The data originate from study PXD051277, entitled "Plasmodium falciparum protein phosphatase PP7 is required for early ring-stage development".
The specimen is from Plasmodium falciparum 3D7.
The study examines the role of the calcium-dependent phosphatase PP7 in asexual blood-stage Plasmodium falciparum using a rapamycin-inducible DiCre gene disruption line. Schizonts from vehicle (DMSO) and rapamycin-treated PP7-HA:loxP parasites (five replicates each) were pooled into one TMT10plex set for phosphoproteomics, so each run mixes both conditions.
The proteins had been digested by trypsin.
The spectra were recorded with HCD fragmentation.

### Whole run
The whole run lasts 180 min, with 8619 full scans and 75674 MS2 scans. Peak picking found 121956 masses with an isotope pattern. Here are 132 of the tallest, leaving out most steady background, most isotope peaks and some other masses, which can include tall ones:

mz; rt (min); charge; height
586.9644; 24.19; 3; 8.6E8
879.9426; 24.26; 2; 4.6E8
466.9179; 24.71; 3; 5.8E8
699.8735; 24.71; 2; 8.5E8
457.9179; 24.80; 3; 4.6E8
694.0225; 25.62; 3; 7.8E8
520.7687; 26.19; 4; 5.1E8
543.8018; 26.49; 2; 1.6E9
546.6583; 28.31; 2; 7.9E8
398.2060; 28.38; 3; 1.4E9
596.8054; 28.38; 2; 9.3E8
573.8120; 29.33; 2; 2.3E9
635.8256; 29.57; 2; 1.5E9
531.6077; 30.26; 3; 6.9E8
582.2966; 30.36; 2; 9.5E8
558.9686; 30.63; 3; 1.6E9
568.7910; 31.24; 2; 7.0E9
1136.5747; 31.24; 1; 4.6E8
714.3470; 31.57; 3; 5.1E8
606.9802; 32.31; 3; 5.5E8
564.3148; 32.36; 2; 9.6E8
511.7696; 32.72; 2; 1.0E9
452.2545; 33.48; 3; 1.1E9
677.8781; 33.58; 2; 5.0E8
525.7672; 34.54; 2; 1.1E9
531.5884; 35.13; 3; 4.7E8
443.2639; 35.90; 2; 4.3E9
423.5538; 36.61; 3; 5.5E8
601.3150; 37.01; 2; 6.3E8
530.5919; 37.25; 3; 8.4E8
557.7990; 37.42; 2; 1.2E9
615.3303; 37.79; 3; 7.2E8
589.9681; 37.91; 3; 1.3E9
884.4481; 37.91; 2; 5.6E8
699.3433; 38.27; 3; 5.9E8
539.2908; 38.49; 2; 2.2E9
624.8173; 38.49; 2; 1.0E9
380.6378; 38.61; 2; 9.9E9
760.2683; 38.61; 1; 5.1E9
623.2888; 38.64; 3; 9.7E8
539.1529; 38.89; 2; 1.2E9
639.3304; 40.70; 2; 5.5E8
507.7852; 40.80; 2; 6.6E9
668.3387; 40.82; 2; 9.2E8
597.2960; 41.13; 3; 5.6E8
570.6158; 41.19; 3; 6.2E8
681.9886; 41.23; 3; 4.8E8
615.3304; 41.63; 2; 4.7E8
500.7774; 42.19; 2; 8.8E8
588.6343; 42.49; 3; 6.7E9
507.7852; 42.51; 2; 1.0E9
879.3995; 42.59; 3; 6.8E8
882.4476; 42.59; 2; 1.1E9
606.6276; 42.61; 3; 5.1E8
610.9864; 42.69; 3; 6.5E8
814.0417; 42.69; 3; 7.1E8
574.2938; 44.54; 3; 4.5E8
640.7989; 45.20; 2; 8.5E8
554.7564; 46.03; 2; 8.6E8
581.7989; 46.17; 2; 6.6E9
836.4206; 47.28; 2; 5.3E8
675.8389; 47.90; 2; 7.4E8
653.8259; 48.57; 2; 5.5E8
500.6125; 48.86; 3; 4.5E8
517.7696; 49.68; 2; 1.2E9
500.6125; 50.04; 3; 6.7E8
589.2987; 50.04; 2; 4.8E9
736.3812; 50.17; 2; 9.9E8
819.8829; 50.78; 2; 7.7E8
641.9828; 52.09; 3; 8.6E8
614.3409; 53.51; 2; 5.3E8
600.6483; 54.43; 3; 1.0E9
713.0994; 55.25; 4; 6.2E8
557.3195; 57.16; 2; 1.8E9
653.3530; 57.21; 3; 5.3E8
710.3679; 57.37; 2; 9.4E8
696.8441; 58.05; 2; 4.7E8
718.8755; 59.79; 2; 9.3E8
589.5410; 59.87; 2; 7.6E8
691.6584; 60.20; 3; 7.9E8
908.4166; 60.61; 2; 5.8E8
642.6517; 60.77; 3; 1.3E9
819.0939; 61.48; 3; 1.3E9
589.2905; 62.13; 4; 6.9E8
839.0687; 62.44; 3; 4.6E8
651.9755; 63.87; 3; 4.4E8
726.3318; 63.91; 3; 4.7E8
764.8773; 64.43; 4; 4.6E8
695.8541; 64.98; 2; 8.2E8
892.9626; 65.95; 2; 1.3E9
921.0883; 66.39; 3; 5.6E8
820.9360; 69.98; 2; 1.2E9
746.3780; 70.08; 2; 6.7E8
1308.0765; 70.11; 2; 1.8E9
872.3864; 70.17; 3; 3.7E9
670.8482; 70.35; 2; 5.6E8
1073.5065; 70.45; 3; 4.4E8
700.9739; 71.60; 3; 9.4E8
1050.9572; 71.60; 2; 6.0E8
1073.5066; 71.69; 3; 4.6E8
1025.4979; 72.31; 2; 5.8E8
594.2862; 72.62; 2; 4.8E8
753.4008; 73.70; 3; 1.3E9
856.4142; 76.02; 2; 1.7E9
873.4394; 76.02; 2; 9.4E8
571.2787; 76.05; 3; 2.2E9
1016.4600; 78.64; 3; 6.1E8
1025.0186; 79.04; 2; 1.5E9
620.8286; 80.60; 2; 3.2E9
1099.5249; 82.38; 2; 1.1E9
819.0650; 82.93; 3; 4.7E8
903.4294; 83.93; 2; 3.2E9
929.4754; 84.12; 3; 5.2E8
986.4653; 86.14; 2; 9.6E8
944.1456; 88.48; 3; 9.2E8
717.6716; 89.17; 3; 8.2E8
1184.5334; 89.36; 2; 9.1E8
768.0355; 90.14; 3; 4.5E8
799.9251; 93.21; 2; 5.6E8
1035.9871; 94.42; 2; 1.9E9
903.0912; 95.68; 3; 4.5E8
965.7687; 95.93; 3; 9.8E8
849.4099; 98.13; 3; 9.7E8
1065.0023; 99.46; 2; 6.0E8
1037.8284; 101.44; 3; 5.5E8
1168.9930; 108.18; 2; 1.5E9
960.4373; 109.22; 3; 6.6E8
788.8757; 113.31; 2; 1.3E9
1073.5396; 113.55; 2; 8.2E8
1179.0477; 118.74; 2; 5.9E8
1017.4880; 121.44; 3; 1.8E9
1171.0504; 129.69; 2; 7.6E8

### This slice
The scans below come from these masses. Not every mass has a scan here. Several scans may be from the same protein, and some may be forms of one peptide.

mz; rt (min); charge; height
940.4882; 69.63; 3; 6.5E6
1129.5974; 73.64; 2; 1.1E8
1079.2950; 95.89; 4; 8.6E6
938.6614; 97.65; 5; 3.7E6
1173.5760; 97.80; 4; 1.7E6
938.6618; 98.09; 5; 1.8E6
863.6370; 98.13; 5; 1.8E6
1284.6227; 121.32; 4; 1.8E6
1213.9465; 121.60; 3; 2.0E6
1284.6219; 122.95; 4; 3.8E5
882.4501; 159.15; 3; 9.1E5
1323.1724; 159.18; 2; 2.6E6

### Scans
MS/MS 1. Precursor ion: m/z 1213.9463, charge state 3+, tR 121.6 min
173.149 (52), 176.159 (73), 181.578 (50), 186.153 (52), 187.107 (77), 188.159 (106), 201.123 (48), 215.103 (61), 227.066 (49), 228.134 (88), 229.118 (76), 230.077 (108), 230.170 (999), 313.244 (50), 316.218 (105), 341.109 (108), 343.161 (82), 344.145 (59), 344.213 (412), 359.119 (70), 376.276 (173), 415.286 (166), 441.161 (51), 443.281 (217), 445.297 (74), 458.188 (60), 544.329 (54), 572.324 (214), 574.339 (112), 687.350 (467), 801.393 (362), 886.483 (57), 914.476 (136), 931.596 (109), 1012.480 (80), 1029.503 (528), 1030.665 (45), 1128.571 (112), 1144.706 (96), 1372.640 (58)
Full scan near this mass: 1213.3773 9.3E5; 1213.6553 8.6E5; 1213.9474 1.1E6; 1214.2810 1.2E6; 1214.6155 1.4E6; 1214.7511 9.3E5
Fragment annotation: 187.11 -> int(DV-CO), 201.12 -> int(VE-CO), 215.10 -> int(DV), 228.13 -> int(NL), 229.12 -> int(VE), 230.08 -> int(DN), 230.17 -> cleaved tag, 316.22 -> a1, 341.11 -> int(EDN-H2O), 343.16 -> int(DNL), 344.15 -> int(VED), 344.21 -> b1, 359.12 -> int(EDN), 376.28 -> y1, 415.29 -> a2, 443.28 -> b2, 445.30 -> y2-H3PO4, 458.19 -> int(VEDN), 544.33 -> a3, 572.32 -> b3, 574.34 -> y3-H3PO4, 687.35 -> b4, 801.39 -> b5, 886.48 -> a6, 914.48 -> b6, 931.60 -> y4-H3PO4, 1012.48 -> b7-NH3, 1029.50 -> b7, 1030.67 -> y5-H3PO4, 1128.57 -> b8, 1144.71 -> y6-H3PO4, 1372.64 -> b10
Hits:
  [TMT6plex]-NVEDNLDVEDNLDVEDNLINVK[TMT6plex]ES[Phospho]K[TMT6plex] 99%

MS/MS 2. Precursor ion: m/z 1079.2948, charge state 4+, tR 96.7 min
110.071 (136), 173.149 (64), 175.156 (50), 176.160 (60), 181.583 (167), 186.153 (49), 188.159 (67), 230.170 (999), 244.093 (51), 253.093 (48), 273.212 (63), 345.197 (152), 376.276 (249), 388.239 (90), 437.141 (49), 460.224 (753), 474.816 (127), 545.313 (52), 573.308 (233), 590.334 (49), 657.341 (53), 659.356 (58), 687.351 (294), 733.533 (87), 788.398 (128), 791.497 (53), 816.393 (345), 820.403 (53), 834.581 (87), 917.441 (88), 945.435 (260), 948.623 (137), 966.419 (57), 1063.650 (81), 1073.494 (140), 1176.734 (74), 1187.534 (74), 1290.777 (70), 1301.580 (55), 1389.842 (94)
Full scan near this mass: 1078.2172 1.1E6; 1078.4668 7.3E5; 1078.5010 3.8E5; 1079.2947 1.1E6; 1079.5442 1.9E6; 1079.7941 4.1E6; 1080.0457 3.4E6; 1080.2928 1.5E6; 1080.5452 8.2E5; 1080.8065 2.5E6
Fragment annotation: 110.07 -> Imm-H, 230.17 -> cleaved tag, 244.09 -> int(NE), 253.09 -> int(DH), 345.20 -> b1, 376.28 -> y1, 460.22 -> b2, 474.82 -> y4++, 545.31 -> a3, 573.31 -> b3, 659.36 -> a4, 687.35 -> b4, 733.53 -> y2, 788.40 -> a5, 816.39 -> b5, 834.58 -> y3, 917.44 -> a6, 945.44 -> b6, 948.62 -> y4, 1063.65 -> y5, 1073.49 -> b7, 1176.73 -> y6, 1187.53 -> b8, 1290.78 -> y7, 1301.58 -> b9, 1389.84 -> y8
Hits:
  [TMT6plex]-DDINEEQNNIDEIYK[TMT6plex]S[Phospho]DDHVVNLDNTK[TMT6plex]K[TMT6plex] 90%
  [TMT6plex]-DDINEEQNNIDEIY[Phospho]K[TMT6plex]SDDHVVNLDNTK[TMT6plex]K[TMT6plex] 10%

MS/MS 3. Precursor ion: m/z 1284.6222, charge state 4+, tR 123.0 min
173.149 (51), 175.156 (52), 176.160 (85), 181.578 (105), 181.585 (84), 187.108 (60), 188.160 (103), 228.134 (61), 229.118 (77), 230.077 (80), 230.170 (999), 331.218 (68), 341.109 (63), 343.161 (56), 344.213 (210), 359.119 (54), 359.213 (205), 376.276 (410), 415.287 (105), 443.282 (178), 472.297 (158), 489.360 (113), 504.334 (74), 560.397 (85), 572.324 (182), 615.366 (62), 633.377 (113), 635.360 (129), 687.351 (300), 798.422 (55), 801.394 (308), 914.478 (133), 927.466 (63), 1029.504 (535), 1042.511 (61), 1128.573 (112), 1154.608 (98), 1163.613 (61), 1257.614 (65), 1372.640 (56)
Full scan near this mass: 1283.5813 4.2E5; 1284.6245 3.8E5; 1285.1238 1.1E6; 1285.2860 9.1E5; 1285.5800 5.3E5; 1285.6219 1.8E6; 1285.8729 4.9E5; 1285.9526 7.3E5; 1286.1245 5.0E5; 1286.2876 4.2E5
Relative to scan 1, the neutral mass is about 1495.64 Da heavier. The peaks in common include scan 1's b3, b4, b5, b6, b7, b8, b10 and y1.
Fragment annotation: 228.13 -> int(NL), 229.12 -> int(VE), 230.08 -> int(DN), 230.17 -> cleaved tag, 341.11 -> int(EDN-H2O), 343.16 -> int(DNL), 344.21 -> b1, 359.12 -> int(EDN), 376.28 -> y1, 415.29 -> a2, 443.28 -> b2, 504.33 -> y2, 572.32 -> b3, 615.37 -> y3-H2O, 633.38 -> y3, 687.35 -> b4, 801.39 -> b5, 914.48 -> b6, 1029.50 -> b7, 1128.57 -> b8, 1257.61 -> b9, 1372.64 -> b10
Hits:
  [TMT6plex]-NVEDNLDVEDNLDVEDNLINVK[TMT6plex]ES[Phospho]K[TMT6plex]DT[Phospho]EVQNDEQK[TMT6plex] 90%

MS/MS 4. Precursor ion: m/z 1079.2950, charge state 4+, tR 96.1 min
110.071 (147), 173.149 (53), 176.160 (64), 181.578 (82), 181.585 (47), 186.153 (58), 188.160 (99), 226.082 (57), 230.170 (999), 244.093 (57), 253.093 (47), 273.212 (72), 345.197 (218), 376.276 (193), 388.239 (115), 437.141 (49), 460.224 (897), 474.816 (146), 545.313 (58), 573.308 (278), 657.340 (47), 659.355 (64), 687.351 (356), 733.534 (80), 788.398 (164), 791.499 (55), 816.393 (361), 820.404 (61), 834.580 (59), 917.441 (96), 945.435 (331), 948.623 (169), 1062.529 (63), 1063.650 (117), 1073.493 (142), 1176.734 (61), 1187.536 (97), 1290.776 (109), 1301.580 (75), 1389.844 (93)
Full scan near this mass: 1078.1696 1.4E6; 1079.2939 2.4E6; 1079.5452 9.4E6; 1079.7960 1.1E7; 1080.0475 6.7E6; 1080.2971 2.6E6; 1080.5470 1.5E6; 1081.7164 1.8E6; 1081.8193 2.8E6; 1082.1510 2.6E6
The same precursor as scan 2. The peaks in common include that scan's y2, y3, y4, y4++, y5, y6, y7 and y8.
Fragment annotation: 110.07 -> Imm-H, 226.08 -> int(NE-H2O), 230.17 -> cleaved tag, 244.09 -> int(NE), 253.09 -> int(DH), 345.20 -> b1, 376.28 -> y1, 460.22 -> b2, 474.82 -> y4++, 545.31 -> a3, 573.31 -> b3, 659.36 -> a4, 687.35 -> b4, 733.53 -> y2, 788.40 -> a5, 816.39 -> b5, 834.58 -> y3, 917.44 -> a6, 945.44 -> b6, 948.62 -> y4, 1063.65 -> y5, 1073.49 -> b7, 1176.73 -> y6, 1187.54 -> b8, 1290.78 -> y7, 1301.58 -> b9, 1389.84 -> y8
Hits:
  [TMT6plex]-DDINEEQNNIDEIYK[TMT6plex]S[Phospho]DDHVVNLDNTK[TMT6plex]K[TMT6plex] 90%
  [TMT6plex]-DDINEEQNNIDEIY[Phospho]K[TMT6plex]SDDHVVNLDNTK[TMT6plex]K[TMT6plex] 10%

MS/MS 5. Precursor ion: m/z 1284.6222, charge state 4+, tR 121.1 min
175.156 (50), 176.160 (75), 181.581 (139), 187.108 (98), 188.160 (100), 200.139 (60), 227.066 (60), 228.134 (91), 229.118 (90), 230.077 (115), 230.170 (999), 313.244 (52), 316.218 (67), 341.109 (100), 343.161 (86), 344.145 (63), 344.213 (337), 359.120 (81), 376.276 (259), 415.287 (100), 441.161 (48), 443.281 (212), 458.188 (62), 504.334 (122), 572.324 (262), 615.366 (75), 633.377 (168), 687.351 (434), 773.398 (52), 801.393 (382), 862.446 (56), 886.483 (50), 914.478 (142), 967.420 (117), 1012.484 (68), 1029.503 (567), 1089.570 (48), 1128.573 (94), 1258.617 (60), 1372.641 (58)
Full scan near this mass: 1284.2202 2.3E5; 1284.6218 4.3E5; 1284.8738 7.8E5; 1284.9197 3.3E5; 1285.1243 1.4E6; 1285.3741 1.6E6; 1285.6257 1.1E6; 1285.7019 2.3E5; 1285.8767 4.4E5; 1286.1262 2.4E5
The same precursor as scan 3, but 2 min earlier. The peaks in common include that scan's b5, b6, b7, b8, b10, y1, y2 and y3.
Fragment annotation: 200.14 -> int(NL-CO), 228.13 -> int(NL), 229.12 -> int(VE), 230.08 -> int(DN), 230.17 -> cleaved tag, 316.22 -> a1, 341.11 -> int(EDN-H2O), 343.16 -> int(DNL), 344.15 -> int(VED), 344.21 -> b1, 359.12 -> int(EDN), 376.28 -> y1, 415.29 -> a2, 443.28 -> b2, 458.19 -> int(VEDN), 504.33 -> y2, 572.32 -> b3, 615.37 -> y3-H2O, 633.38 -> y3, 687.35 -> b4, 773.40 -> a5, 801.39 -> b5, 862.45 -> y5, 886.48 -> a6, 914.48 -> b6, 1012.48 -> b7-NH3, 1029.50 -> b7, 1089.57 -> y7, 1128.57 -> b8, 1372.64 -> b10
Hits:
  [TMT6plex]-NVEDNLDVEDNLDVEDNLINVK[TMT6plex]ES[Phospho]K[TMT6plex]DT[Phospho]EVQNDEQK[TMT6plex] 90%

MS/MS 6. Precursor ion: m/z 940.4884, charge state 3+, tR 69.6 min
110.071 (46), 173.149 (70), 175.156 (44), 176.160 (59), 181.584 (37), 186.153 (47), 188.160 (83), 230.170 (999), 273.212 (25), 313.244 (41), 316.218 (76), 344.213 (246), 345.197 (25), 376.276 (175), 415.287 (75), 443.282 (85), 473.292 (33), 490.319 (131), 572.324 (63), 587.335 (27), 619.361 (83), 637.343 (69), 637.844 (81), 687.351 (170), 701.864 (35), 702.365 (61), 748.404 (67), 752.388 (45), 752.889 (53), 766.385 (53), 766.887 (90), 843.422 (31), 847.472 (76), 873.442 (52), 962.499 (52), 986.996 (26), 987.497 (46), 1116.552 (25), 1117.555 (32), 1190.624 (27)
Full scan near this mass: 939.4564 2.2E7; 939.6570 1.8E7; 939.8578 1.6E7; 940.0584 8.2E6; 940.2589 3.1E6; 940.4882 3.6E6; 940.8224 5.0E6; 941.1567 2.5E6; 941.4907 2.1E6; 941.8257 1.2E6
Fragment annotation: 230.17 -> cleaved tag, 316.22 -> a1, 344.21 -> b1, 376.28 -> y1, 415.29 -> a2, 443.28 -> b2, 473.29 -> y2-NH3, 490.32 -> y2, 572.32 -> b3, 587.34 -> int(DNK[TMT6plex]), 619.36 -> y3, 637.34 -> b7++, 637.84 -> b7++ isotope, 687.35 -> b4, 701.86 -> b8++, 702.37 -> int(DNK[TMT6plex]D), 748.40 -> y4, 766.39 -> b9++, 766.89 -> b9++ isotope, 847.47 -> y5, 962.50 -> y6, 987.00 -> b13++, 987.50 -> b13++ isotope
Hits:
  [TMT6plex]-NVEDNK[TMT6plex]DEEVNIDVEENK[TMT6plex] 99%

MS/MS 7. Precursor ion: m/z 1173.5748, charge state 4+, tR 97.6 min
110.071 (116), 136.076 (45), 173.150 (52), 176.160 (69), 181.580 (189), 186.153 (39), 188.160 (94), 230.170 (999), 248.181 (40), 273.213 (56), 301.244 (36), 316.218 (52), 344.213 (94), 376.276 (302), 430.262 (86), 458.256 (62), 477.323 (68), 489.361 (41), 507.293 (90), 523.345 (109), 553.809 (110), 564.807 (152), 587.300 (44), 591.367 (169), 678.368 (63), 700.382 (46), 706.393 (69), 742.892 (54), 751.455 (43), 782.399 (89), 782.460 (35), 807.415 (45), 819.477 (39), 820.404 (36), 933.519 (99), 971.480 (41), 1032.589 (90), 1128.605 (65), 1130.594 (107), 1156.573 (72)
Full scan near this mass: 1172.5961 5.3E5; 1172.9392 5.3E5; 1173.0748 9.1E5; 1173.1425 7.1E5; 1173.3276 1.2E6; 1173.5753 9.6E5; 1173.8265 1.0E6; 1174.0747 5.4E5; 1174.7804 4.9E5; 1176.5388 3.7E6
Fragment annotation: 110.07 -> Imm-H, 136.08 -> Imm-Y, 230.17 -> cleaved tag, 316.22 -> a1, 344.21 -> b1, 376.28 -> y1, 430.26 -> a2, 458.26 -> b2, 477.32 -> y2, 591.37 -> y3, 706.39 -> y4, 819.48 -> y5, 933.52 -> y6, 1032.59 -> y7, 1128.61 -> b6-CH4SO
Hits:
  [TMT6plex]-NNM[Oxidation]K[TMT6plex]DDINEEQNNIDEIYK[TMT6plex]S[Phospho]DDHVVNLDNTK[TMT6plex] as its M+2 isotope 55%
  [TMT6plex]-NNM[Oxidation]K[TMT6plex]DDINEEQNNIDEIY[Phospho]K[TMT6plex]SDDHVVNLDNTK[TMT6plex] as its M+2 isotope 25%
  other 20%

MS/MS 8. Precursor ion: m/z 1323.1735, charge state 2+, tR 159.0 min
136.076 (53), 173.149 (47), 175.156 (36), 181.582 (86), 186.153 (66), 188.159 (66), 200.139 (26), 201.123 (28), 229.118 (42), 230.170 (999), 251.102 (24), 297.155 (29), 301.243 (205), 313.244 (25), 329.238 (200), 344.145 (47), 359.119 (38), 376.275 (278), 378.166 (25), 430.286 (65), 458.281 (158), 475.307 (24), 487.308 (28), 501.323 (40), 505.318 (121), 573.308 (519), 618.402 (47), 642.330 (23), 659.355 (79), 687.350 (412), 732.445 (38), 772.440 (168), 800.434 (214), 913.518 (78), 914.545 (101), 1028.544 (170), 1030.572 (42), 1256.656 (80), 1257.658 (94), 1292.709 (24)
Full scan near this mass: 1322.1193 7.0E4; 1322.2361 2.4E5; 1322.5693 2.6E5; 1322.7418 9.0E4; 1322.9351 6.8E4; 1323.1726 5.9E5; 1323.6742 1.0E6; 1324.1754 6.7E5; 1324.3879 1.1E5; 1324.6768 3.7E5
Fragment annotation: 136.08 -> Imm-Y, 201.12 -> int(ID-CO), 229.12 -> int(ID), 230.17 -> cleaved tag, 301.24 -> a1, 329.24 -> b1, 344.15 -> int(DLD), 359.12 -> int(EDN), 376.28 -> y1, 378.17 -> int(DYV), 430.29 -> a2, 458.28 -> b2, 487.31 -> y2-H2O, 505.32 -> y2, 573.31 -> b3, 618.40 -> y3, 659.36 -> a4, 687.35 -> b4, 732.45 -> y4, 772.44 -> a5, 800.43 -> b5, 913.52 -> b6, 914.55 -> y6-H3PO4, 1028.54 -> b7, 1256.66 -> b9, 1257.66 -> b9 isotope
Hits:
  [TMT6plex]-VEDNIIDLDYVDLS[Phospho]NLEK[TMT6plex] 90%
  [TMT6plex]-VEDNIIDLDY[Phospho]VDLSNLEK[TMT6plex] 5%

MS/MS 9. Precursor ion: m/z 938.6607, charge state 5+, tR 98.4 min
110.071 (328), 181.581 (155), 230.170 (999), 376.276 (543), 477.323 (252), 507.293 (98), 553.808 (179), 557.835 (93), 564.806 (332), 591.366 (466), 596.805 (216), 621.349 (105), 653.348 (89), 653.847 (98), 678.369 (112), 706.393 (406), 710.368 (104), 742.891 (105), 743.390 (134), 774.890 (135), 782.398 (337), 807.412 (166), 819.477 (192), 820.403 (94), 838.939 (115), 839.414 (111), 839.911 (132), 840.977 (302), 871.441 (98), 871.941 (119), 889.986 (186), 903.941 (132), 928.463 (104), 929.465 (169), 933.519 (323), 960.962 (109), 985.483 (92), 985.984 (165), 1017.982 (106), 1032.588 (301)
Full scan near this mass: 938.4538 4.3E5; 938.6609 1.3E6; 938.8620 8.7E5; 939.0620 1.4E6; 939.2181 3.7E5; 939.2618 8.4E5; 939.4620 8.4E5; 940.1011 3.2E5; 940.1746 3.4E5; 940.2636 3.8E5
Fragment annotation: 110.07 -> Imm-H, 230.17 -> cleaved tag, 376.28 -> y1, 477.32 -> y2, 591.37 -> y3, 596.81 -> b6++, 653.35 -> b7++, 653.85 -> b7++ isotope, 706.39 -> y4, 710.37 -> b8++, 774.89 -> b9++, 819.48 -> y5, 839.41 -> b10++, 839.91 -> b10++ isotope, 933.52 -> y6, 1032.59 -> y7
Hits:
  [TMT6plex]-NNM[Oxidation]K[TMT6plex]DDINEEQNNIDEIYK[TMT6plex]S[Phospho]DDHVVNLDNTK[TMT6plex] 70%
  [TMT6plex]-NNM[Oxidation]K[TMT6plex]DDINEEQNNIDEIY[Phospho]K[TMT6plex]SDDHVVNLDNTK[TMT6plex] 20%

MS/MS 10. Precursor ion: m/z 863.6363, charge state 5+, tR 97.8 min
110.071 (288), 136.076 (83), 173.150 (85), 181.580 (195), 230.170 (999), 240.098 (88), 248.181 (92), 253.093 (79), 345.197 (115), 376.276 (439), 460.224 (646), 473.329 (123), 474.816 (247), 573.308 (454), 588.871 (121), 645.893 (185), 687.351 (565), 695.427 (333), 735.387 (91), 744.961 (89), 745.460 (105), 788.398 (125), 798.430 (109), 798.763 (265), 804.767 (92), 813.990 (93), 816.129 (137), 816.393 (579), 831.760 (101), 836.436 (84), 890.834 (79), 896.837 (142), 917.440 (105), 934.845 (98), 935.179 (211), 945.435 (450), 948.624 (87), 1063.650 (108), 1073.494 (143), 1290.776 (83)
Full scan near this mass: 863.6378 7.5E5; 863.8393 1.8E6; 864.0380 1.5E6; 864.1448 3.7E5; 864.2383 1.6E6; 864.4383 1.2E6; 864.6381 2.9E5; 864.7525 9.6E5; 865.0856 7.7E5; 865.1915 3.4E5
The same neutral mass as scan 2, in a different charge state. The peaks in common include that scan's b5, b6, b7, y1, y4, y4++, y5 and y7.
Fragment annotation: 110.07 -> Imm-H, 136.08 -> Imm-Y, 230.17 -> cleaved tag, 253.09 -> int(DH), 345.20 -> b1, 376.28 -> y1, 460.22 -> b2, 474.82 -> y4++, 573.31 -> b3, 588.87 -> y6++, 645.89 -> y7++, 687.35 -> b4, 695.43 -> y8++, 744.96 -> y9++, 745.46 -> y9++ isotope, 788.40 -> a5, 816.39 -> b5, 917.44 -> a6, 945.44 -> b6, 948.62 -> y4, 1063.65 -> y5, 1073.49 -> b7, 1290.78 -> y7
Hits:
  [TMT6plex]-DDINEEQNNIDEIYK[TMT6plex]S[Phospho]DDHVVNLDNTK[TMT6plex]K[TMT6plex] 85%
  [TMT6plex]-DDINEEQNNIDEIY[Phospho]K[TMT6plex]SDDHVVNLDNTK[TMT6plex]K[TMT6plex] 15%

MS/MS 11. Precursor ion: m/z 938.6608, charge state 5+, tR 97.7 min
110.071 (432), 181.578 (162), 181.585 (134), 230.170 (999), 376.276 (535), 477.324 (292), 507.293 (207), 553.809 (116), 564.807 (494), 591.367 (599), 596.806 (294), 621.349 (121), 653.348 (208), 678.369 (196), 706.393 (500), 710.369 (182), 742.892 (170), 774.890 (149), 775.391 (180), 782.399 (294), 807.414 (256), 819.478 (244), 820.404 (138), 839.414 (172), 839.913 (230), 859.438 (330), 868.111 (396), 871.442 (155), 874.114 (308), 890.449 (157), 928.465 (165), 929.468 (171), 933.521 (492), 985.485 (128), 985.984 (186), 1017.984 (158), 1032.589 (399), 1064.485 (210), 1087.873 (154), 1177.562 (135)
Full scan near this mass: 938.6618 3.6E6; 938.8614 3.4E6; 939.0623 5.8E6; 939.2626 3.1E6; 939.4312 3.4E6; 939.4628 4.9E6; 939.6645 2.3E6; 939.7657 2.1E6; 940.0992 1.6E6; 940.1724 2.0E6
Fragment annotation: 110.07 -> Imm-H, 230.17 -> cleaved tag, 376.28 -> y1, 477.32 -> y2, 591.37 -> y3, 596.81 -> b6++, 653.35 -> b7++, 706.39 -> y4, 710.37 -> b8++, 774.89 -> b9++, 775.39 -> b9++ isotope, 819.48 -> y5, 839.41 -> b10++, 839.91 -> b10++ isotope, 933.52 -> y6, 1032.59 -> y7
Hits:
  [TMT6plex]-NNM[Oxidation]K[TMT6plex]DDINEEQNNIDEIYK[TMT6plex]S[Phospho]DDHVVNLDNTK[TMT6plex] 65%
  [TMT6plex]-NNM[Oxidation]K[TMT6plex]DDINEEQNNIDEIY[Phospho]K[TMT6plex]SDDHVVNLDNTK[TMT6plex] 25%

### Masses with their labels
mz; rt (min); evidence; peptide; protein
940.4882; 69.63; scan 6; [TMT6plex]-NVEDNK[TMT6plex]DEEVNIDVEENK[TMT6plex]; Myosin E, putative (C6KSY1)
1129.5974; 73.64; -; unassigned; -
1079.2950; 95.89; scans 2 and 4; [TMT6plex]-DDINEEQNNIDEIYK[TMT6plex]S[Phospho]DDHVVNLDNTK[TMT6plex]K[TMT6plex] (site uncertain); Myosin E, putative (C6KSY1)
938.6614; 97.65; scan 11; [TMT6plex]-NNM[Oxidation]K[TMT6plex]DDINEEQNNIDEIYK[TMT6plex]S[Phospho]DDHVVNLDNTK[TMT6plex] (site uncertain); Myosin E, putative (C6KSY1)
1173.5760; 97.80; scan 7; [TMT6plex]-NNM[Oxidation]K[TMT6plex]DDINEEQNNIDEIYK[TMT6plex]S[Phospho]DDHVVNLDNTK[TMT6plex] as its M+2 isotope (uncertain); Myosin E, putative (C6KSY1), if the peptide is right
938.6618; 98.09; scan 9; [TMT6plex]-NNM[Oxidation]K[TMT6plex]DDINEEQNNIDEIYK[TMT6plex]S[Phospho]DDHVVNLDNTK[TMT6plex] (site uncertain); Myosin E, putative (C6KSY1)
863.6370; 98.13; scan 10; [TMT6plex]-DDINEEQNNIDEIYK[TMT6plex]S[Phospho]DDHVVNLDNTK[TMT6plex]K[TMT6plex] (site uncertain); Myosin E, putative (C6KSY1)
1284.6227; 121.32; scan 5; [TMT6plex]-NVEDNLDVEDNLDVEDNLINVK[TMT6plex]ES[Phospho]K[TMT6plex]DT[Phospho]EVQNDEQK[TMT6plex]; Myosin E, putative (C6KSY1)
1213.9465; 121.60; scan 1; [TMT6plex]-NVEDNLDVEDNLDVEDNLINVK[TMT6plex]ES[Phospho]K[TMT6plex]; Myosin E, putative (C6KSY1)
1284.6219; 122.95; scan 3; [TMT6plex]-NVEDNLDVEDNLDVEDNLINVK[TMT6plex]ES[Phospho]K[TMT6plex]DT[Phospho]EVQNDEQK[TMT6plex]; Myosin E, putative (C6KSY1)
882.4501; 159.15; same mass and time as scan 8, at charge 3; [TMT6plex]-VEDNIIDLDYVDLS[Phospho]NLEK[TMT6plex] (site uncertain); Myosin E, putative (C6KSY1)
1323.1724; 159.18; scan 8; [TMT6plex]-VEDNIIDLDYVDLS[Phospho]NLEK[TMT6plex] (site uncertain); Myosin E, putative (C6KSY1)

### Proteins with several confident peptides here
- Scans 1, 2, 3, 4, 5, 6, 8, 9, 10 and 11: 6 peptides of Myosin E, putative (PF3D7_0613900, C6KSY1). These scans cover residues 1290-1307, 1386-1420, 1450-1467 and 1483-1514 of its 2153 residues. Scan 7 may belong here too.